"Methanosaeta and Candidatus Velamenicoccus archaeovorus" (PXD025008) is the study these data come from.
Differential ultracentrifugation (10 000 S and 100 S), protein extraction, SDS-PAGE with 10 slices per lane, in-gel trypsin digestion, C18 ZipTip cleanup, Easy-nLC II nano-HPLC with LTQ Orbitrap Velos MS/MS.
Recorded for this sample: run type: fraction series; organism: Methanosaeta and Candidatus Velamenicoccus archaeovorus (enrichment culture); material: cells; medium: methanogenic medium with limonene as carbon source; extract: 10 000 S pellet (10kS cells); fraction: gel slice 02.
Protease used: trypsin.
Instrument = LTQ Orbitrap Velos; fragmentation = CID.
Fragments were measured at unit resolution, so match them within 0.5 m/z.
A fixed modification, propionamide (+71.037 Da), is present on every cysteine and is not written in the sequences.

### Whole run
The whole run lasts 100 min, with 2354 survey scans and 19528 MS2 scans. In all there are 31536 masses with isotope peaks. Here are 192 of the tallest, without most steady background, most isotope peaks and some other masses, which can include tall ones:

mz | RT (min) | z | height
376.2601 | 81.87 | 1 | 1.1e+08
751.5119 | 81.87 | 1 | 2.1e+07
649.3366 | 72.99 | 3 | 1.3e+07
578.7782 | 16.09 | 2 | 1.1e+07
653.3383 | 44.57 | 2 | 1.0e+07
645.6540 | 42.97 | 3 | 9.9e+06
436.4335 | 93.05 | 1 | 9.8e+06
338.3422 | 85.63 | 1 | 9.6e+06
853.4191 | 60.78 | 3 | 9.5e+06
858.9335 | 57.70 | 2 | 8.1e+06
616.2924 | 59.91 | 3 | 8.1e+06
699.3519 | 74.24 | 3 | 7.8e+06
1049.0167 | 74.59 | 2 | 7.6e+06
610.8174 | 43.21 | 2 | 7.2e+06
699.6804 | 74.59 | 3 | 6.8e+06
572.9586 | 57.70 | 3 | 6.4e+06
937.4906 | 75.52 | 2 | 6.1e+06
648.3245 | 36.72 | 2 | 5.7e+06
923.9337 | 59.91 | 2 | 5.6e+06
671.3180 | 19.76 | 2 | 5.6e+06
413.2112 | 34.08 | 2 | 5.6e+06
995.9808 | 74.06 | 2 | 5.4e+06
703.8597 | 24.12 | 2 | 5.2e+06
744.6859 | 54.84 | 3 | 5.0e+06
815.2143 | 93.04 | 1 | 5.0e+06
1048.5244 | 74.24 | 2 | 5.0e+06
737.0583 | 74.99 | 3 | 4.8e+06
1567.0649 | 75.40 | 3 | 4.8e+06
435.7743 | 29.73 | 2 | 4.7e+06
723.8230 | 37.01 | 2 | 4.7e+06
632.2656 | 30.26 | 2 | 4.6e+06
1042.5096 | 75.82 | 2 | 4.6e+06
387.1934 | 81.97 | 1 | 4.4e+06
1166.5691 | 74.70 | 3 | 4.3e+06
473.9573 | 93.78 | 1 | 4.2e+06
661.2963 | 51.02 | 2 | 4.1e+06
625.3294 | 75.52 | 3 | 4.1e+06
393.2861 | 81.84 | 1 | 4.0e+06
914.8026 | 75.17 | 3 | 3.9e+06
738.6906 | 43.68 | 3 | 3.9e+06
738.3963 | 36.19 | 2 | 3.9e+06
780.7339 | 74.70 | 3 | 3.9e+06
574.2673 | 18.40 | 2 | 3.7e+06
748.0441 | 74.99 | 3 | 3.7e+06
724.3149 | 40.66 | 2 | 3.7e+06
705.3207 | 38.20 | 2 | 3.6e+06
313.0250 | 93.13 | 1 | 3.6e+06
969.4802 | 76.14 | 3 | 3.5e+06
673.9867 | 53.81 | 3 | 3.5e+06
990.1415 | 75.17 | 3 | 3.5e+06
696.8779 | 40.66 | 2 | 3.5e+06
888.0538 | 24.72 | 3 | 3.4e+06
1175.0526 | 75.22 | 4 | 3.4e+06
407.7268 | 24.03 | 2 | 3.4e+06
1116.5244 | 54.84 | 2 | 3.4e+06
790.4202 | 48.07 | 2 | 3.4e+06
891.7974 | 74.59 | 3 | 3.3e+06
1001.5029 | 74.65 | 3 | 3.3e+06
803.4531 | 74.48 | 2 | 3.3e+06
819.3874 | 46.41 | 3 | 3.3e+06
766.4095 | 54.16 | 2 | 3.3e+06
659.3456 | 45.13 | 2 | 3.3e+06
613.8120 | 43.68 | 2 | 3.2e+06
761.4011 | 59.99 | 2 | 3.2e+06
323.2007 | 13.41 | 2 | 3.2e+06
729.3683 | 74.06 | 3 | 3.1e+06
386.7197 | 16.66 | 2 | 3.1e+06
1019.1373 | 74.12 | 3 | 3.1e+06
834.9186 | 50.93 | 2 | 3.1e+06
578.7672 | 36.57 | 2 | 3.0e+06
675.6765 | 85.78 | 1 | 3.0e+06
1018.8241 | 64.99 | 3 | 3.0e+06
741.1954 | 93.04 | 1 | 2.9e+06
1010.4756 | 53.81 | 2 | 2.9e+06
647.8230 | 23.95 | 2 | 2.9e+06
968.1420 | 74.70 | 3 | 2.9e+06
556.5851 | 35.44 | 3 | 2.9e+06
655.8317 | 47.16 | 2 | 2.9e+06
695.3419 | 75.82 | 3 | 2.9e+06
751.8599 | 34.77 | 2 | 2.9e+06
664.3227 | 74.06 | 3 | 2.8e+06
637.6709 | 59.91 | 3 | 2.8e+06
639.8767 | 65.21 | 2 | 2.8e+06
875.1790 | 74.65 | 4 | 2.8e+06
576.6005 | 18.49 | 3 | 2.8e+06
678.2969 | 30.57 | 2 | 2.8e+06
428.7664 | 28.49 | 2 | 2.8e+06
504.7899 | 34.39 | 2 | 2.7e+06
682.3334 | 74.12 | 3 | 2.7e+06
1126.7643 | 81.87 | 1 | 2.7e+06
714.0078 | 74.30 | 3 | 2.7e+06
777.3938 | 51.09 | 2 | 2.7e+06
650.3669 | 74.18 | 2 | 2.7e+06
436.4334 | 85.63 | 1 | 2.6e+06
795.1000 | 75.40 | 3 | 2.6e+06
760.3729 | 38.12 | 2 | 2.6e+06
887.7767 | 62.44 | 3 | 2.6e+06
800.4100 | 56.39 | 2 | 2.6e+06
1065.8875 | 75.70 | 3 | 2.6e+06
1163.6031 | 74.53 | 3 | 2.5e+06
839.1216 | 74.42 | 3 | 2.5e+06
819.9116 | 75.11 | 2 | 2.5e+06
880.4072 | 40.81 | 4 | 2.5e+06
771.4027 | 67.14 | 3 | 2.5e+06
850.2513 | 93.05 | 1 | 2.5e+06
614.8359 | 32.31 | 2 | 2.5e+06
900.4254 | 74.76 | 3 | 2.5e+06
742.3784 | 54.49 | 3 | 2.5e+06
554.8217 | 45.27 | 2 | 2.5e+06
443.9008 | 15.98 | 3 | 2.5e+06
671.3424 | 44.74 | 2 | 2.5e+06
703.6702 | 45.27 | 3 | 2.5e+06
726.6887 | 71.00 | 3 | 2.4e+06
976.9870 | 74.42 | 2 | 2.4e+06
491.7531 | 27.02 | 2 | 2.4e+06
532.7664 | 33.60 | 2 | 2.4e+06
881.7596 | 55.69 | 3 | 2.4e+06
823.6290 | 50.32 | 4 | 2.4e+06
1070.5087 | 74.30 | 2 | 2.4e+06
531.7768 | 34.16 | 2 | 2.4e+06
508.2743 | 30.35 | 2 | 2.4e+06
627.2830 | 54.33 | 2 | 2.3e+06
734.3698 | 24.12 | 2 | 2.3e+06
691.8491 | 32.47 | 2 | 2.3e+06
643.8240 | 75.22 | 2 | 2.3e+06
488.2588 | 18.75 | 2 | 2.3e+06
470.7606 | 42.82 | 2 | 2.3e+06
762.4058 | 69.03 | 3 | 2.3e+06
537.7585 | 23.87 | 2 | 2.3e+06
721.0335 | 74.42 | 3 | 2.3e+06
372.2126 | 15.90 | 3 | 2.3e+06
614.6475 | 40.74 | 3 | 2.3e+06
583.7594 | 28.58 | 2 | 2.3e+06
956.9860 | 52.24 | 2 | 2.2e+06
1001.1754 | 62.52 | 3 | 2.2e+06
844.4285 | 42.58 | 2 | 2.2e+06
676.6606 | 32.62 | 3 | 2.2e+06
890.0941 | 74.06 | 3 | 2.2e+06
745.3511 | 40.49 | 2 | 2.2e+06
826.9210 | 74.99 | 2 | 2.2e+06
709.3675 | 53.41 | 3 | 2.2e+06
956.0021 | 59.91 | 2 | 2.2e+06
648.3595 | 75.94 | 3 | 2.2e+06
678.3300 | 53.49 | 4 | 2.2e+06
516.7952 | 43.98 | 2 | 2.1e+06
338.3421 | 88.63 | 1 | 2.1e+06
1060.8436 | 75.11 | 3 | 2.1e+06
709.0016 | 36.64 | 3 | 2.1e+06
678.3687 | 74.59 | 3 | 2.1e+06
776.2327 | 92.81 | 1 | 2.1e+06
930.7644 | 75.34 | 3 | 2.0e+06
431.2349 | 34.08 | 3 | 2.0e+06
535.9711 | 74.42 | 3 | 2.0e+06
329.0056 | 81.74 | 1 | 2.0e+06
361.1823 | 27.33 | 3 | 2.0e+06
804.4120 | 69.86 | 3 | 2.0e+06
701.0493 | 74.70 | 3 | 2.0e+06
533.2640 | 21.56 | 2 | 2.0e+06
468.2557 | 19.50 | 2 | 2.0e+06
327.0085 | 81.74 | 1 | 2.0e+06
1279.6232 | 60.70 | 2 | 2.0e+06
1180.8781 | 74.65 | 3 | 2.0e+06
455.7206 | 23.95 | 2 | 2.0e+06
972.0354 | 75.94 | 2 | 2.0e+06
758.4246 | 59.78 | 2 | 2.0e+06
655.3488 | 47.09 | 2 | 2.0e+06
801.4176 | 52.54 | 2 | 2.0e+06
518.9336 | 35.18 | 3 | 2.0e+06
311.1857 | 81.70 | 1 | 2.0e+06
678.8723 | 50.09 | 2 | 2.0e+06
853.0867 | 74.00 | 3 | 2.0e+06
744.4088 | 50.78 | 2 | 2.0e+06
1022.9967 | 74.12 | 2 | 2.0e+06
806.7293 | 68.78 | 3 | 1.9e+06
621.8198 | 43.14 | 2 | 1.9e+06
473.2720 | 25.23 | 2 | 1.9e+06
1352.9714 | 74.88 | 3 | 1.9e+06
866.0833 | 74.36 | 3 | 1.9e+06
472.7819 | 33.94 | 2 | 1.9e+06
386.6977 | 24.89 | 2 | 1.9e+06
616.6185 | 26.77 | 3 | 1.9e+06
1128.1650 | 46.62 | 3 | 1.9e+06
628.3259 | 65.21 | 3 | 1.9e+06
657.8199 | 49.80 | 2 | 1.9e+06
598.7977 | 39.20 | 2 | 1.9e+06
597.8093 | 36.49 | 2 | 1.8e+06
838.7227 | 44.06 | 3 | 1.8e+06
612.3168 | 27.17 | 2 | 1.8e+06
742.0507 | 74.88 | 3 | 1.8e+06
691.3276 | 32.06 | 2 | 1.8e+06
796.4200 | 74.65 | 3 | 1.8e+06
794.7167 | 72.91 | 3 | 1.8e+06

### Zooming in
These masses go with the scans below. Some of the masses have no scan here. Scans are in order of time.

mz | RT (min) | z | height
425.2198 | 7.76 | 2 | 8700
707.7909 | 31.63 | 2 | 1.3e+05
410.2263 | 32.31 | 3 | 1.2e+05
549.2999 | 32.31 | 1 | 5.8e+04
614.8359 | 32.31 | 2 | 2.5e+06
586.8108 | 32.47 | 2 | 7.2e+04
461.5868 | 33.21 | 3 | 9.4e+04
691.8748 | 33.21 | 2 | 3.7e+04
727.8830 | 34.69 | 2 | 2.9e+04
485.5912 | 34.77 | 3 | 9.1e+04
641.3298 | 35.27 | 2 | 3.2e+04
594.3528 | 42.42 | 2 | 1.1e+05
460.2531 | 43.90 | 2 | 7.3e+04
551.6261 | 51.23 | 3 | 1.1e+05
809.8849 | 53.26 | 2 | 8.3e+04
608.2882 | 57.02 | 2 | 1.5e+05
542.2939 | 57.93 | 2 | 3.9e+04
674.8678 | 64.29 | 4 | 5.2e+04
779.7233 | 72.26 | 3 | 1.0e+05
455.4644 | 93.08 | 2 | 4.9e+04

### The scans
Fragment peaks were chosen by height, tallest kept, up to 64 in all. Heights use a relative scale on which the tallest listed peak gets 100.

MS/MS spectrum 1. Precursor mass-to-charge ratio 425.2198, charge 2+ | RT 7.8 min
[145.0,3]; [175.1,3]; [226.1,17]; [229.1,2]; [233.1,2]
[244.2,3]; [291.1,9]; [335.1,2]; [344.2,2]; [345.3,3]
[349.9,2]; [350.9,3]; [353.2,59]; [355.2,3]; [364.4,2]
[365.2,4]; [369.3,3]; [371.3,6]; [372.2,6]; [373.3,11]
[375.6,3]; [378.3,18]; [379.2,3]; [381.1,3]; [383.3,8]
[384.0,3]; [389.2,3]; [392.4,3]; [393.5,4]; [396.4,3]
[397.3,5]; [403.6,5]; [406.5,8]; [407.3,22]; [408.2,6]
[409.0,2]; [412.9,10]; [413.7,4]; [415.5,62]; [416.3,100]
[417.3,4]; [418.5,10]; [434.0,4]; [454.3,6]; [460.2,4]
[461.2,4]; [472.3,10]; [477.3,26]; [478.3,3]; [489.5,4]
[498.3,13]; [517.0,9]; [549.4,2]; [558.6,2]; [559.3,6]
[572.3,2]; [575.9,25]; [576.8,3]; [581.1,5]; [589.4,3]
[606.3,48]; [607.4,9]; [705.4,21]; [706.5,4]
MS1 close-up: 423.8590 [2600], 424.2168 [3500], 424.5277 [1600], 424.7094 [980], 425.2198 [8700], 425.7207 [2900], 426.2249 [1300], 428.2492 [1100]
Peptide matches:
1) GSVEVSGSK: 0.99
Ions assigned: 145.0 [b2] | 226.1 [b3-18] | 244.2 [b3] | 291.1 [y3] | 353.2 [y7^2] | 355.2 [b4-18] | 373.3 [b4] | 378.3 [y4] | 379.2 [y4+i] | 416.3 [precursor-18^2] | 454.3 [b5-18] | 472.3 [b5] | 477.3 [y5] | 478.3 [y5+i] | 559.3 [b6] | 606.3 [y6] | 607.4 [y6+i] | 705.4 [y7] | 706.5 [y7+i]

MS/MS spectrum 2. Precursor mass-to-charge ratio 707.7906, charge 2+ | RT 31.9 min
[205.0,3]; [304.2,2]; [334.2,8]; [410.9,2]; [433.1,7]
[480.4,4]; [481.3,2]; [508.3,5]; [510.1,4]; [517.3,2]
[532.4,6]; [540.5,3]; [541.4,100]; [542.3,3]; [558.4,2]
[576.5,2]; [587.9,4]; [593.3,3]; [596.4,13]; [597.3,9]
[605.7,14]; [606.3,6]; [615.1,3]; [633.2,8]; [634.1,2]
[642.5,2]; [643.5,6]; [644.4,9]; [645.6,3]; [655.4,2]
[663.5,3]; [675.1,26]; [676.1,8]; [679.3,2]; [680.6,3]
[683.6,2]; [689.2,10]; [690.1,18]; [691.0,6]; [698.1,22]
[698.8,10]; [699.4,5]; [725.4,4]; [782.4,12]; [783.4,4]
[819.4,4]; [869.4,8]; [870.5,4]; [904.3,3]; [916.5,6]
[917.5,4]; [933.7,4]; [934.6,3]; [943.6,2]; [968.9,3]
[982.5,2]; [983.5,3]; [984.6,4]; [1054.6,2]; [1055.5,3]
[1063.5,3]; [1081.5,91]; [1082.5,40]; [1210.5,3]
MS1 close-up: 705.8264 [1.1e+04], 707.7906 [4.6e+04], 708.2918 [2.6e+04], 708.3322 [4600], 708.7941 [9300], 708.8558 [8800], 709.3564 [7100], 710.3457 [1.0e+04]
Peptide matches:
1) GFEPDSGEYEER: 0.99
Ions assigned: 205.0 [b2] | 304.2 [y2] | 334.2 [b3] | 541.4 [y9^2] | 596.4 [y4] | 605.7 [y10^2] | 633.2 [b6] | 634.1 [b6+i] | 690.1 [b7] | 691.0 [b7+i] | 698.8 [precursor-18^2] | 725.4 [y5] | 782.4 [y6] | 783.4 [y6+i] | 819.4 [b8] | 869.4 [y7] | 870.5 [y7+i] | 982.5 [b9] | 984.6 [y8] | 1063.5 [y9-18] | 1081.5 [y9] | 1082.5 [y9+i] | 1210.5 [y10]

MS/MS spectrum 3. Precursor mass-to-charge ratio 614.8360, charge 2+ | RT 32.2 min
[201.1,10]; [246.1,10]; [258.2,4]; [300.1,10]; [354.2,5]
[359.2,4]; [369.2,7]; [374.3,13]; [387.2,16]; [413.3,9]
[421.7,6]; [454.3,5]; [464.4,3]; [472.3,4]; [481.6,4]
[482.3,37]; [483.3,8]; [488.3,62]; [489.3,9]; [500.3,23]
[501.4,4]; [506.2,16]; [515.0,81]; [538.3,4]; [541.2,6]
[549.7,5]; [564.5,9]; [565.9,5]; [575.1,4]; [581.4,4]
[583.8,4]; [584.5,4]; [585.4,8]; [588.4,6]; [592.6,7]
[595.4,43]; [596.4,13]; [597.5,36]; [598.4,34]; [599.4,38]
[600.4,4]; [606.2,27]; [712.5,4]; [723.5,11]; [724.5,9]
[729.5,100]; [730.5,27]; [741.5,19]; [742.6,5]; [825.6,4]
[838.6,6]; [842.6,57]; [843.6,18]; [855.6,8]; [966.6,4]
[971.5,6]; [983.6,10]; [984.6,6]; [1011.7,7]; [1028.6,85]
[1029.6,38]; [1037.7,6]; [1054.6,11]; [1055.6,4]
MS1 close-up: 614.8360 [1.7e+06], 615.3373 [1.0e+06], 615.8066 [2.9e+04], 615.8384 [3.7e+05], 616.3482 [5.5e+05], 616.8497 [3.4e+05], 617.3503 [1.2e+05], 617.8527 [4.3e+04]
Peptide matches:
1) TVGELIQNQAR: 0.99
Ions assigned: 201.1 [b2] | 246.1 [y2] | 258.2 [b3] | 359.2 [a4] | 369.2 [b4-18] | 374.3 [y3] | 387.2 [b4] | 482.3 [b5-18] | 483.3 [b5-18+i] | 488.3 [y4] | 489.3 [y4+i] | 500.3 [b5] | 501.4 [b5+i] | 515.0 [y9^2] | 564.5 [y10^2] | 585.4 [a6] | 595.4 [b6-18] | 596.4 [b6-18+i] | 599.4 [y5-17] | 600.4 [y5-17+i] | 606.2 [precursor-18^2] | 712.5 [y6-17] | 723.5 [b7-18] | 729.5 [y6] | 730.5 [y6+i] | 741.5 [b7] | 742.6 [b7+i] | 825.6 [y7-17] | 838.6 [b8-17] | 842.6 [y7] | 843.6 [y7+i] | 855.6 [b8] | 966.6 [b9-17] | 971.5 [y8] | 983.6 [b9] | 984.6 [b9+i] | 1011.7 [y9-17] | 1028.6 [y9] | 1029.6 [y9+i] | 1037.7 [b10-17] | 1054.6 [b10] | 1055.6 [b10+i]

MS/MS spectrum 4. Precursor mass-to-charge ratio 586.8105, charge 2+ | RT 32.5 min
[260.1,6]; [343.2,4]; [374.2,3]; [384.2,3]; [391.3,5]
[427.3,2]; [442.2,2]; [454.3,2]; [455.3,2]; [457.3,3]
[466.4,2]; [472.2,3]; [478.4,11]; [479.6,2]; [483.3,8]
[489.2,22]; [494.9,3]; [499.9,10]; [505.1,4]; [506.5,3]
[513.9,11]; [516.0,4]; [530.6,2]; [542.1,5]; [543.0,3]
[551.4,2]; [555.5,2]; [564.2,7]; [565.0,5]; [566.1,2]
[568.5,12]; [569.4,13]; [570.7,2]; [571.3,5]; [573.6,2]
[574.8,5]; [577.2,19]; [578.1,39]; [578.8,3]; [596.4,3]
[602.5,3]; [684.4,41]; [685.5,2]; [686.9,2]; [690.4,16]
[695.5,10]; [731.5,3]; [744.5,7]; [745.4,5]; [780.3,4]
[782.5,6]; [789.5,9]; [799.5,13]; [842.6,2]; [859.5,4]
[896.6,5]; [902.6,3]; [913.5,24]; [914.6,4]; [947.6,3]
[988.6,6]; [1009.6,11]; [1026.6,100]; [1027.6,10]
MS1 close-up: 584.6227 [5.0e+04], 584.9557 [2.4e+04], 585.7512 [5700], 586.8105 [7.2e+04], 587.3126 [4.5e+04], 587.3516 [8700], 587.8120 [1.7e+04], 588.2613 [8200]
Peptide matches:
1) ALEKEIDNIQ: 0.99
Ions assigned: 260.1 [y2] | 374.2 [y3] | 472.2 [y4-17] | 489.2 [y4] | 513.9 [b9^2] | 571.3 [b5] | 578.1 [precursor-18^2] | 684.4 [b6] | 685.5 [b6+i] | 782.5 [b7-17] | 799.5 [b7] | 859.5 [y7] | 913.5 [b8] | 914.6 [b8+i] | 988.6 [y8] | 1009.6 [b9-17] | 1026.6 [b9] | 1027.6 [b9+i]

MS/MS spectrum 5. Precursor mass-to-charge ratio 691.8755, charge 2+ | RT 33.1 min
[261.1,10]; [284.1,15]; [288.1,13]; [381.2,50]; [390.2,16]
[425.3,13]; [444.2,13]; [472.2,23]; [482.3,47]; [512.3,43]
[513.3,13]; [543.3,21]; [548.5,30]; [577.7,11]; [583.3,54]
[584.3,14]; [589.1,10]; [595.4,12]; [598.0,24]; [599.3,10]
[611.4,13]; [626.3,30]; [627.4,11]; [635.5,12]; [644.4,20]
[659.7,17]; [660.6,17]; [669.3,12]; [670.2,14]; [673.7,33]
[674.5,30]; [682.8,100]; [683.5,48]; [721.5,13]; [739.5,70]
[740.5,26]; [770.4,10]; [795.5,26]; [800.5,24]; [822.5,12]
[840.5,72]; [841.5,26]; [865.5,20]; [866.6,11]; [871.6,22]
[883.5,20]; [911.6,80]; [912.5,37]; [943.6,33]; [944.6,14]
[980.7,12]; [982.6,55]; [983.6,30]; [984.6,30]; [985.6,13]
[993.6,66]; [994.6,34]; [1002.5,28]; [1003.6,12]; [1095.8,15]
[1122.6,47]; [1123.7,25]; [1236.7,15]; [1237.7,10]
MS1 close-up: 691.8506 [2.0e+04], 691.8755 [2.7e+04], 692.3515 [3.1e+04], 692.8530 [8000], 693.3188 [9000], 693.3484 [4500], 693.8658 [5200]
Peptide matches:
1) GMVLAATGSITPHK: 0.99
Ions assigned: 284.1 [y2] | 288.1 [b3] | 381.2 [y3] | 444.2 [a5] | 472.2 [b5] | 482.3 [y4] | 543.3 [b6] | 548.5 [y11^2] | 595.4 [y5] | 598.0 [y12^2] | 626.3 [b7-18] | 627.4 [b7-18+i] | 644.4 [b7] | 682.8 [precursor-18^2] | 721.5 [y7-18] | 739.5 [y7] | 740.5 [y7+i] | 770.4 [b9-18] | 822.5 [y8-18] | 840.5 [y8] | 841.5 [y8+i] | 883.5 [b10-18] | 911.6 [y9] | 912.5 [y9+i] | 982.6 [y10] | 983.6 [y10+i] | 1002.5 [b11] | 1003.6 [b11+i] | 1095.8 [y11] | 1236.7 [b13] | 1237.7 [b13+i]

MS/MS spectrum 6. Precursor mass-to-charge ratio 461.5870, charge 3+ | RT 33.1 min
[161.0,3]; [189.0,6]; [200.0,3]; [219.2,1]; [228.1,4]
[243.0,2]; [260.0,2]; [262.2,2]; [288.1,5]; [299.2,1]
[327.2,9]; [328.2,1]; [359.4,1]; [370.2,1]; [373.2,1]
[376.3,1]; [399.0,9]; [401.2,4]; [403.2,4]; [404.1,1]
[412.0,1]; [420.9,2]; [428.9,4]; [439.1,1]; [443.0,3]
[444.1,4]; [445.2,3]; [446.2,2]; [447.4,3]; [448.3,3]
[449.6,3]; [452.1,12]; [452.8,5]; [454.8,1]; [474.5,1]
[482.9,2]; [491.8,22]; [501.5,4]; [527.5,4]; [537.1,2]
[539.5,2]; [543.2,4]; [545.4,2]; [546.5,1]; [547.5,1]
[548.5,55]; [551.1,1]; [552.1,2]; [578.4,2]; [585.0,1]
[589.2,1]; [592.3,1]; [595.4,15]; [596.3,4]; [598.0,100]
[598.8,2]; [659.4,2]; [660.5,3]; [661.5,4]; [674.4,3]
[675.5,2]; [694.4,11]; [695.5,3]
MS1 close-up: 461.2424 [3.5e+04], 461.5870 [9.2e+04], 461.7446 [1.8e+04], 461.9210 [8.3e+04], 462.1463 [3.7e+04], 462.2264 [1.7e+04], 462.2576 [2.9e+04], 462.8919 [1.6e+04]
Same neutral mass as scan 5, in a different charge state and at about the same time. The peaks in common include scan 5's b3, y5, y11^2 and y12^2.
Peptide matches:
1) GMVLAATGSITPHK: 0.90
Ions assigned: 161.0 [a2] | 189.0 [b2] | 288.1 [b3] | 399.0 [y12^3] | 401.2 [b4] | 420.9 [y8^2] | 491.8 [y10^2] | 548.5 [y11^2] | 595.4 [y5] | 596.3 [y5+i] | 598.0 [y12^2]

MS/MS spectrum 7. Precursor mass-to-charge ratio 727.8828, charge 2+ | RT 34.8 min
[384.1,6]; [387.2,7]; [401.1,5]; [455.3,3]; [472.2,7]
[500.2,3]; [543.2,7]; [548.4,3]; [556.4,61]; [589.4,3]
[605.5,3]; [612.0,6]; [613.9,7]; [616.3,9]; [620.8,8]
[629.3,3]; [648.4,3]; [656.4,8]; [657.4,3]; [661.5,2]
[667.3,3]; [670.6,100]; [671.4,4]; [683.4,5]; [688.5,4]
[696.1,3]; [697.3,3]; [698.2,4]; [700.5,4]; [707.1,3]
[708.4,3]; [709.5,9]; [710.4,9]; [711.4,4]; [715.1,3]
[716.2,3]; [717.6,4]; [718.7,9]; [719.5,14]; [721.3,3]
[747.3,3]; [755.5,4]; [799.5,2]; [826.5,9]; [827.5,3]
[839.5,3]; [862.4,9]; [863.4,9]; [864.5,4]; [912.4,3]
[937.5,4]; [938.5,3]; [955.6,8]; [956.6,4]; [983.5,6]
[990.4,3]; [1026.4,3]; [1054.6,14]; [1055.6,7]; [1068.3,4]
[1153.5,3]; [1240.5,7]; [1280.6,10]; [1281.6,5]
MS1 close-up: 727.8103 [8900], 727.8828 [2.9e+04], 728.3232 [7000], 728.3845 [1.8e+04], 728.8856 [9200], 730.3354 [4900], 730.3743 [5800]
Peptide matches:
1) DIDREAVLAAPER: 0.99
Ions assigned: 384.1 [y3-17] | 401.1 [y3] | 455.3 [y4-17] | 500.2 [b4] | 543.2 [y5] | 556.4 [y10^2] | 629.3 [b5] | 656.4 [y6] | 657.4 [y6+i] | 670.6 [y12^2] | 718.7 [precursor-18^2] | 755.5 [y7] | 799.5 [b7] | 826.5 [y8] | 827.5 [y8+i] | 912.4 [b8] | 937.5 [y9-18] | 955.6 [y9] | 956.6 [y9+i] | 983.5 [b9] | 1054.6 [b10] | 1055.6 [b10+i] | 1280.6 [b12] | 1281.6 [b12+i]

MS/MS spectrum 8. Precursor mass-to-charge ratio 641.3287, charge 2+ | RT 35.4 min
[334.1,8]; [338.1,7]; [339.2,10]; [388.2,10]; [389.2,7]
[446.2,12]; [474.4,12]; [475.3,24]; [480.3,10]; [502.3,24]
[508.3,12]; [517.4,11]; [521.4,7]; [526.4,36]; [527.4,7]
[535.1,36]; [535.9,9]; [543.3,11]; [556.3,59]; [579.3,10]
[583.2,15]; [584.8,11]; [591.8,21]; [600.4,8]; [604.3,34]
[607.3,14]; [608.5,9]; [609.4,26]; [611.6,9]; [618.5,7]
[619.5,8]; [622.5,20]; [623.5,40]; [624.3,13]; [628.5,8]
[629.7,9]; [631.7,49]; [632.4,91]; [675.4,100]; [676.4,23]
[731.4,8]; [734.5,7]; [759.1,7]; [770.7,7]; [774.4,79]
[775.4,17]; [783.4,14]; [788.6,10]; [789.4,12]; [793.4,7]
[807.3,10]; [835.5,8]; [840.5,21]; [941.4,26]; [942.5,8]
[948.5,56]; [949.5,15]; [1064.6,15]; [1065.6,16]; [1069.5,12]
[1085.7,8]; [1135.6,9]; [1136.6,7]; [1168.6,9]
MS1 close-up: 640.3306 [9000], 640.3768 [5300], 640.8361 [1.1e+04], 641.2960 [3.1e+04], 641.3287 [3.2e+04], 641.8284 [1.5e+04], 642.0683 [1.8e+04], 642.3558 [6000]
Peptide matches:
1) LGYCVAESGIAK: 0.99
Ions assigned: 334.1 [b3] | 338.1 [y7^2] | 388.2 [y4] | 475.3 [y5] | 480.3 [a4] | 508.3 [b4] | 556.3 [y10^2] | 579.3 [a5] | 584.8 [y11^2] | 604.3 [y6] | 607.3 [b5] | 632.4 [precursor-18^2] | 675.4 [y7] | 676.4 [y7+i] | 774.4 [y8] | 775.4 [y8+i] | 789.4 [b7-18] | 807.3 [b7] | 948.5 [y9] | 949.5 [y9+i] | 1064.6 [b10] | 1135.6 [b11] | 1136.6 [b11+i] | 1168.6 [y11]

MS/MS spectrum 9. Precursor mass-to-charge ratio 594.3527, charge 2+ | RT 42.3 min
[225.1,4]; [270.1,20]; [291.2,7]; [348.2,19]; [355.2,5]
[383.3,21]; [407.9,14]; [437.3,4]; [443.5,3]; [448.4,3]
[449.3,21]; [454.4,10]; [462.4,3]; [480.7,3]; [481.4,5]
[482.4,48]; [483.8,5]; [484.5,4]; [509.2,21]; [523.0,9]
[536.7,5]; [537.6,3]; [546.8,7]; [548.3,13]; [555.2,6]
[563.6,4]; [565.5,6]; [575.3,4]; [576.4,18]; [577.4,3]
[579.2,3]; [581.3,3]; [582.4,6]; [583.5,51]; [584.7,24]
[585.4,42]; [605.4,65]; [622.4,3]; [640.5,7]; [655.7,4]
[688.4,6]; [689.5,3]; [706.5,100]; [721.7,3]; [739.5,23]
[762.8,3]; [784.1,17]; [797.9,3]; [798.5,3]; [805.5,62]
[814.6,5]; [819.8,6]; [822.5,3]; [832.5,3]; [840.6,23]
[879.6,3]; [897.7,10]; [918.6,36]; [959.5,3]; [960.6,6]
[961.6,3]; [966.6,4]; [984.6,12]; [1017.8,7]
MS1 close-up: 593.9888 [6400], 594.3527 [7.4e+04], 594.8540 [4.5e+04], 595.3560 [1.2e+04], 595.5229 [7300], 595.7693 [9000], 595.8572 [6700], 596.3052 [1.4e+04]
Peptide matches:
1) GLVLVTGVTGSGK: 0.99
Ions assigned: 270.1 [b3] | 291.2 [y3] | 348.2 [y4] | 383.3 [b4] | 449.3 [y5] | 454.4 [a5] | 482.4 [b5] | 509.2 [y11^2] | 548.3 [y6] | 565.5 [b6-18] | 583.5 [b6] | 585.4 [precursor-18^2] | 605.4 [y7] | 622.4 [b7-18] | 640.5 [b7] | 688.4 [y8-18] | 689.5 [y8-18+i] | 706.5 [y8] | 739.5 [b8] | 805.5 [y9] | 822.5 [b9-18] | 840.6 [b9] | 879.6 [b10-18] | 897.7 [b10] | 918.6 [y10] | 966.6 [b11-18] | 984.6 [b11] | 1017.8 [y11]

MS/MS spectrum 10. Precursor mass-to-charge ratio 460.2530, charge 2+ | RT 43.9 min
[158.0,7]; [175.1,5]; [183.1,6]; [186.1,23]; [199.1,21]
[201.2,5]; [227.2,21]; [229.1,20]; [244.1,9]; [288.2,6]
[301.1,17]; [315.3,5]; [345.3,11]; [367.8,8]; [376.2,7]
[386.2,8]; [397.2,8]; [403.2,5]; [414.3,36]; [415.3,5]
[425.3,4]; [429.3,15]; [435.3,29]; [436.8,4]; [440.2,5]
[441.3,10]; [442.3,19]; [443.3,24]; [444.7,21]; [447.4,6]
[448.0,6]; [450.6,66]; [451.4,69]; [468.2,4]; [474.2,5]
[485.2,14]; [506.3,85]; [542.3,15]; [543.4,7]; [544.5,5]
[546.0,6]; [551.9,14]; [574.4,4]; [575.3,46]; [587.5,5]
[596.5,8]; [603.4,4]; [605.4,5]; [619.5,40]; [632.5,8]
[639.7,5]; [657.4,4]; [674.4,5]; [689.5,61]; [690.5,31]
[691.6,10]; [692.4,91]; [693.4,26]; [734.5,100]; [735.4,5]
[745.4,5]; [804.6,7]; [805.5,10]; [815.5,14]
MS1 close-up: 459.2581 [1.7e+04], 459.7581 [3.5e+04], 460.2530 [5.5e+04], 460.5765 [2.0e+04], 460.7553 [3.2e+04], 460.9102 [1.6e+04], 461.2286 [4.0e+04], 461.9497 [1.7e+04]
Peptide matches:
1) NADIAFLR: 0.99
Ions assigned: 175.1 [y1] | 186.1 [b2] | 288.2 [y2] | 301.1 [b3] | 367.8 [y6^2] | 386.2 [a4] | 397.2 [b4-17] | 403.2 [y7^2] | 414.3 [b4] | 415.3 [b4+i] | 435.3 [y3] | 451.4 [precursor-18^2] | 468.2 [b5-17] | 485.2 [b5] | 506.3 [y4] | 619.5 [y5] | 632.5 [b6] | 734.5 [y6] | 735.4 [y6+i] | 745.4 [b7] | 805.5 [y7]

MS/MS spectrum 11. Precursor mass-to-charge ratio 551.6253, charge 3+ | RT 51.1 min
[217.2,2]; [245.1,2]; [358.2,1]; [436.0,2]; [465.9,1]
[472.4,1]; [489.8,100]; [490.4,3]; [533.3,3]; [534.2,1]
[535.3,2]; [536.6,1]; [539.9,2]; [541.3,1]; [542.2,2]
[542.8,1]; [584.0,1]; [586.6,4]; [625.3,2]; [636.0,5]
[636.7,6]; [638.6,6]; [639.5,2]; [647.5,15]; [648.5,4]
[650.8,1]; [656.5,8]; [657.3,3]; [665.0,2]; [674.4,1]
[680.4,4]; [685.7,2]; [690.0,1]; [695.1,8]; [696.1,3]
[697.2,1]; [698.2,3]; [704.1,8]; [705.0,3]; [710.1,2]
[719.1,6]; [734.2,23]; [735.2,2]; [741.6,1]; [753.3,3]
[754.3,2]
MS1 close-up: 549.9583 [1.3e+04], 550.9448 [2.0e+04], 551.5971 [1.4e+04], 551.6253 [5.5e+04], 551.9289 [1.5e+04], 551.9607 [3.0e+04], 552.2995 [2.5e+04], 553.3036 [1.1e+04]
Peptide matches:
1) ESDRIPSPQGPISAAK: 0.40
Ions assigned: 217.2 [b2] | 489.8 [y5] | 586.6 [y6]

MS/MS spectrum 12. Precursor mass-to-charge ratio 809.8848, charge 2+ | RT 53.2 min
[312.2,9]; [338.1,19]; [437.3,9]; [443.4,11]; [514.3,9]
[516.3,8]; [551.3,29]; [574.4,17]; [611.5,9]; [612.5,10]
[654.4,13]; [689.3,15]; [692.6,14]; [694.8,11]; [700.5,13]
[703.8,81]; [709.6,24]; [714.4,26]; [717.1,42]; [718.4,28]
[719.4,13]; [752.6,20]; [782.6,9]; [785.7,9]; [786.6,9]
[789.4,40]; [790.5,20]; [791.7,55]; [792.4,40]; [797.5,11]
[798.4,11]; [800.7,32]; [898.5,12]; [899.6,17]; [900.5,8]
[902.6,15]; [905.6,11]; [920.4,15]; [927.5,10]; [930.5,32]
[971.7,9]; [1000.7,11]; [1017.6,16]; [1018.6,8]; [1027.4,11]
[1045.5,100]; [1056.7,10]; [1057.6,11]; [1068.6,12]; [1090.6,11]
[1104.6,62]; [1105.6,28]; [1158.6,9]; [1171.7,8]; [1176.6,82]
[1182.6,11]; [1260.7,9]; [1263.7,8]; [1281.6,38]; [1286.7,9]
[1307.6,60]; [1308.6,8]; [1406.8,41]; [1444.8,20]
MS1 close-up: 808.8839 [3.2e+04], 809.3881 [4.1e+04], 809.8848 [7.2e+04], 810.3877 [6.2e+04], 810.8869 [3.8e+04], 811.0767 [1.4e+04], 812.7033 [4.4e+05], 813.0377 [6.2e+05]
Peptide matches:
1) VIVMMDDTYNVYR: 0.99
Ions assigned: 312.2 [b3] | 338.1 [y2] | 437.3 [y3] | 443.4 [b4] | 551.3 [y4] | 574.4 [b5] | 654.4 [y10^2] | 689.3 [b6] | 703.8 [y11^2] | 714.4 [y5] | 798.4 [y6-17] | 800.7 [precursor-18^2] | 930.5 [y7] | 1045.5 [y8] | 1068.6 [b9] | 1176.6 [y9] | 1182.6 [b10] | 1263.7 [b11-18] | 1281.6 [b11] | 1307.6 [y10] | 1308.6 [y10+i] | 1406.8 [y11] | 1444.8 [b12]

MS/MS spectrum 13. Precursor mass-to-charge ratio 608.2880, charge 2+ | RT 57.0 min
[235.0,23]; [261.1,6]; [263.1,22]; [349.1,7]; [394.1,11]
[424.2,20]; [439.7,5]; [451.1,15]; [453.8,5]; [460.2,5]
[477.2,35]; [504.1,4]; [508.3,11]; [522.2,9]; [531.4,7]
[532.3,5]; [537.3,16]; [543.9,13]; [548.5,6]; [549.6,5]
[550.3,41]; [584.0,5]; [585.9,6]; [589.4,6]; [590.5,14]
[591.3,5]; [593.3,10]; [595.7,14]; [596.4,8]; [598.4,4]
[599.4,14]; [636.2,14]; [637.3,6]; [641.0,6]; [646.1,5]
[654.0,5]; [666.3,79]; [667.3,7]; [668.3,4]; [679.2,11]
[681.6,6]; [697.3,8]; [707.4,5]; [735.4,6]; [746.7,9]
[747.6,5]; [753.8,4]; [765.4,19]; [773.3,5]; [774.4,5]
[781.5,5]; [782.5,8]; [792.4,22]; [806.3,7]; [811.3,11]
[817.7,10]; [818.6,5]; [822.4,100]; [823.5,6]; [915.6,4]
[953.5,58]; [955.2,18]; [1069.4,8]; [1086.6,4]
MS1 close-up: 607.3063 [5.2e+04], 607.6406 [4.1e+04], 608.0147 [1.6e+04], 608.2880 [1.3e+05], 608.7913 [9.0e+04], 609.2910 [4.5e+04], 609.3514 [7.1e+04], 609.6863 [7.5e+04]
Peptide matches:
1) DFMGVELYNK: 0.99
Ions assigned: 235.0 [a2] | 261.1 [y2] | 263.1 [b2] | 394.1 [b3] | 424.2 [y3] | 451.1 [b4] | 477.2 [y8^2] | 522.2 [a5] | 537.3 [y4] | 550.3 [b5] | 599.4 [precursor-18^2] | 666.3 [y5] | 667.3 [y5+i] | 679.2 [b6] | 765.4 [y6] | 792.4 [b7] | 822.4 [y7] | 823.5 [y7+i] | 953.5 [y8] | 1069.4 [b9]

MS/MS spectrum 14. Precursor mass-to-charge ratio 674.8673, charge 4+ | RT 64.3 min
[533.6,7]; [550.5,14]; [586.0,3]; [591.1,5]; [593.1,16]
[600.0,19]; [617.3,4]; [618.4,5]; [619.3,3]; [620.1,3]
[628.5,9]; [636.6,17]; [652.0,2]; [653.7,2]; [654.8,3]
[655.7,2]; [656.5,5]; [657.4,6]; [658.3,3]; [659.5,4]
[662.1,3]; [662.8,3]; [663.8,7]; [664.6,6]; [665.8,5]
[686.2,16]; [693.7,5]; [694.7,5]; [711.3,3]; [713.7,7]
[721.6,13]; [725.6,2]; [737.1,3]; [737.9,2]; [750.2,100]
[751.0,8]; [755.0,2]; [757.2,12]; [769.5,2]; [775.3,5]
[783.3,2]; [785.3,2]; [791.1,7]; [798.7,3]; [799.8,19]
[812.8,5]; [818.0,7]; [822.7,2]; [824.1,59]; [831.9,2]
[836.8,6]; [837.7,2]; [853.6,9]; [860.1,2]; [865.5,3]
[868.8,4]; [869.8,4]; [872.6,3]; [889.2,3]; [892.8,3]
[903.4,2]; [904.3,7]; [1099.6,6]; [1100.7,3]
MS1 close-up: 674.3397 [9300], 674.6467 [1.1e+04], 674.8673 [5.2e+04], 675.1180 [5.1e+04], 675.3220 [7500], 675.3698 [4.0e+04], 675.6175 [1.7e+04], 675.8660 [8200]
Peptide matches:
1) NLVRPFADGEVGAVSGDLILGGDLRR: 0.90
Ions assigned: 550.5 [b10^2] | 593.1 [y11^2] | 600.0 [b11^2] | 628.5 [b12^2] | 636.6 [y12^2] | 686.2 [y13^2] | 721.6 [y14^2] | 750.2 [y15^2] | 757.2 [b15^2] | 799.8 [y16^2] | 824.1 [y24^3] | 1099.6 [b10] | 1100.7 [b10+i]

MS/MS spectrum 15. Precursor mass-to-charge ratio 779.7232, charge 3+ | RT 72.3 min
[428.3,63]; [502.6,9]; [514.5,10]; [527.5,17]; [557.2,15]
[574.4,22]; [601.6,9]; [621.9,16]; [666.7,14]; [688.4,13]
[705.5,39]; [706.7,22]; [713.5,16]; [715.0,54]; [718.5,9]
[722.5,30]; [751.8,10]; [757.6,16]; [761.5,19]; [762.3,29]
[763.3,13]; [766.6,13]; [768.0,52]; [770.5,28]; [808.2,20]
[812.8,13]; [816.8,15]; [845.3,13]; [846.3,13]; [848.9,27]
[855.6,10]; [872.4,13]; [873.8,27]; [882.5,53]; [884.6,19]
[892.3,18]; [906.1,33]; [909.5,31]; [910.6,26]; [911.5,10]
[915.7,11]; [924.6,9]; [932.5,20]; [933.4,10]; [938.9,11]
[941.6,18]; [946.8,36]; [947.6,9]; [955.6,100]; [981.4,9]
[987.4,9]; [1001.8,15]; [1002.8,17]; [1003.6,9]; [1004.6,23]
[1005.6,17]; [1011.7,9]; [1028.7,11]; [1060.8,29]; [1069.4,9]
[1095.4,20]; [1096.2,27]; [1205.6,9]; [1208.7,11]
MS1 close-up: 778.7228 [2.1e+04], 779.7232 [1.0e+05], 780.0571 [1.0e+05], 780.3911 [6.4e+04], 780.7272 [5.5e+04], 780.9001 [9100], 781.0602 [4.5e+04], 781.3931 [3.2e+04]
Peptide matches:
1) AQFNIMGFGELTSGNGGEVPALK: 0.99
Ions assigned: 428.3 [y4] | 527.5 [y5] | 574.4 [b5] | 621.9 [y13^2] | 705.5 [b6] | 706.7 [b6+i] | 713.5 [y7] | 715.0 [y15^2] | 762.3 [b7] | 763.3 [b7+i] | 770.5 [y8] | 812.8 [b16^2] | 882.5 [y18^2] | 884.6 [y9] | 906.1 [b18^2] | 909.5 [b8] | 941.6 [y10] | 946.8 [b19-18^2] | 955.6 [b19^2] | 1028.7 [y11] | 1095.4 [b10] | 1096.2 [b22^2] | 1208.7 [b11]

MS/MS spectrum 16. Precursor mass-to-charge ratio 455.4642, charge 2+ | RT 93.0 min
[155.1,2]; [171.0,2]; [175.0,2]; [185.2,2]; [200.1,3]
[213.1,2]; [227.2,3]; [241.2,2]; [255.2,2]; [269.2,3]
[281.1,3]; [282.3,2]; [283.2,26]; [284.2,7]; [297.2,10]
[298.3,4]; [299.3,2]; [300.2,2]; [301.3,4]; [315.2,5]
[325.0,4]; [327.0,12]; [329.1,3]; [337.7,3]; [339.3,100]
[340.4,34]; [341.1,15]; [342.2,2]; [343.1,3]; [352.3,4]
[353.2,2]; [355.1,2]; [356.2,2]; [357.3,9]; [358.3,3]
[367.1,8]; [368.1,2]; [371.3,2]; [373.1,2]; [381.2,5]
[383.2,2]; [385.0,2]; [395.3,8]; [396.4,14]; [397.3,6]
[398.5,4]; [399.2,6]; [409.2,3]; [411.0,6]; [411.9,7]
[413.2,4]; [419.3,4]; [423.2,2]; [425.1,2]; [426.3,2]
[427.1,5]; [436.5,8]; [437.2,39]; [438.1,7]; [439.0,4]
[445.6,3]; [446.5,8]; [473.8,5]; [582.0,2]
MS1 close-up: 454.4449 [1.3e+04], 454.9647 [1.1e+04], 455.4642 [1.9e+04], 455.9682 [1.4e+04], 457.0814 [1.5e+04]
Peptide matches: no confident match

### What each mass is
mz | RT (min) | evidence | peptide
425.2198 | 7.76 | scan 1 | GSVEVSGSK
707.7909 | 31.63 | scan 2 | GFEPDSGEYEER
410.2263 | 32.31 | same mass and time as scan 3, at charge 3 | TVGELIQNQAR
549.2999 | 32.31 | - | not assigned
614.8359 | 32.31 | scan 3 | TVGELIQNQAR
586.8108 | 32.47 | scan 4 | ALEKEIDNIQ
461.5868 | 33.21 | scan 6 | GMVLAATGSITPHK
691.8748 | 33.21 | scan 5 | GMVLAATGSITPHK
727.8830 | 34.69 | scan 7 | DIDREAVLAAPER
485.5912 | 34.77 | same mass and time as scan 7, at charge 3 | DIDREAVLAAPER
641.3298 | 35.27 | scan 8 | LGYCVAESGIAK
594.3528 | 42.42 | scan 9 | GLVLVTGVTGSGK
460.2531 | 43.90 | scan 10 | NADIAFLR
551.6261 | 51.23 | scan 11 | ESDRIPSPQGPISAAK (only a guess)
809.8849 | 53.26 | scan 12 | VIVMMDDTYNVYR
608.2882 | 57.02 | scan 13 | DFMGVELYNK
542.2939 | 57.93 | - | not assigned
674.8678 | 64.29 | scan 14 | NLVRPFADGEVGAVSGDLILGGDLRR
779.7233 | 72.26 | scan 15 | AQFNIMGFGELTSGNGGEVPALK
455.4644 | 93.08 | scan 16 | not assigned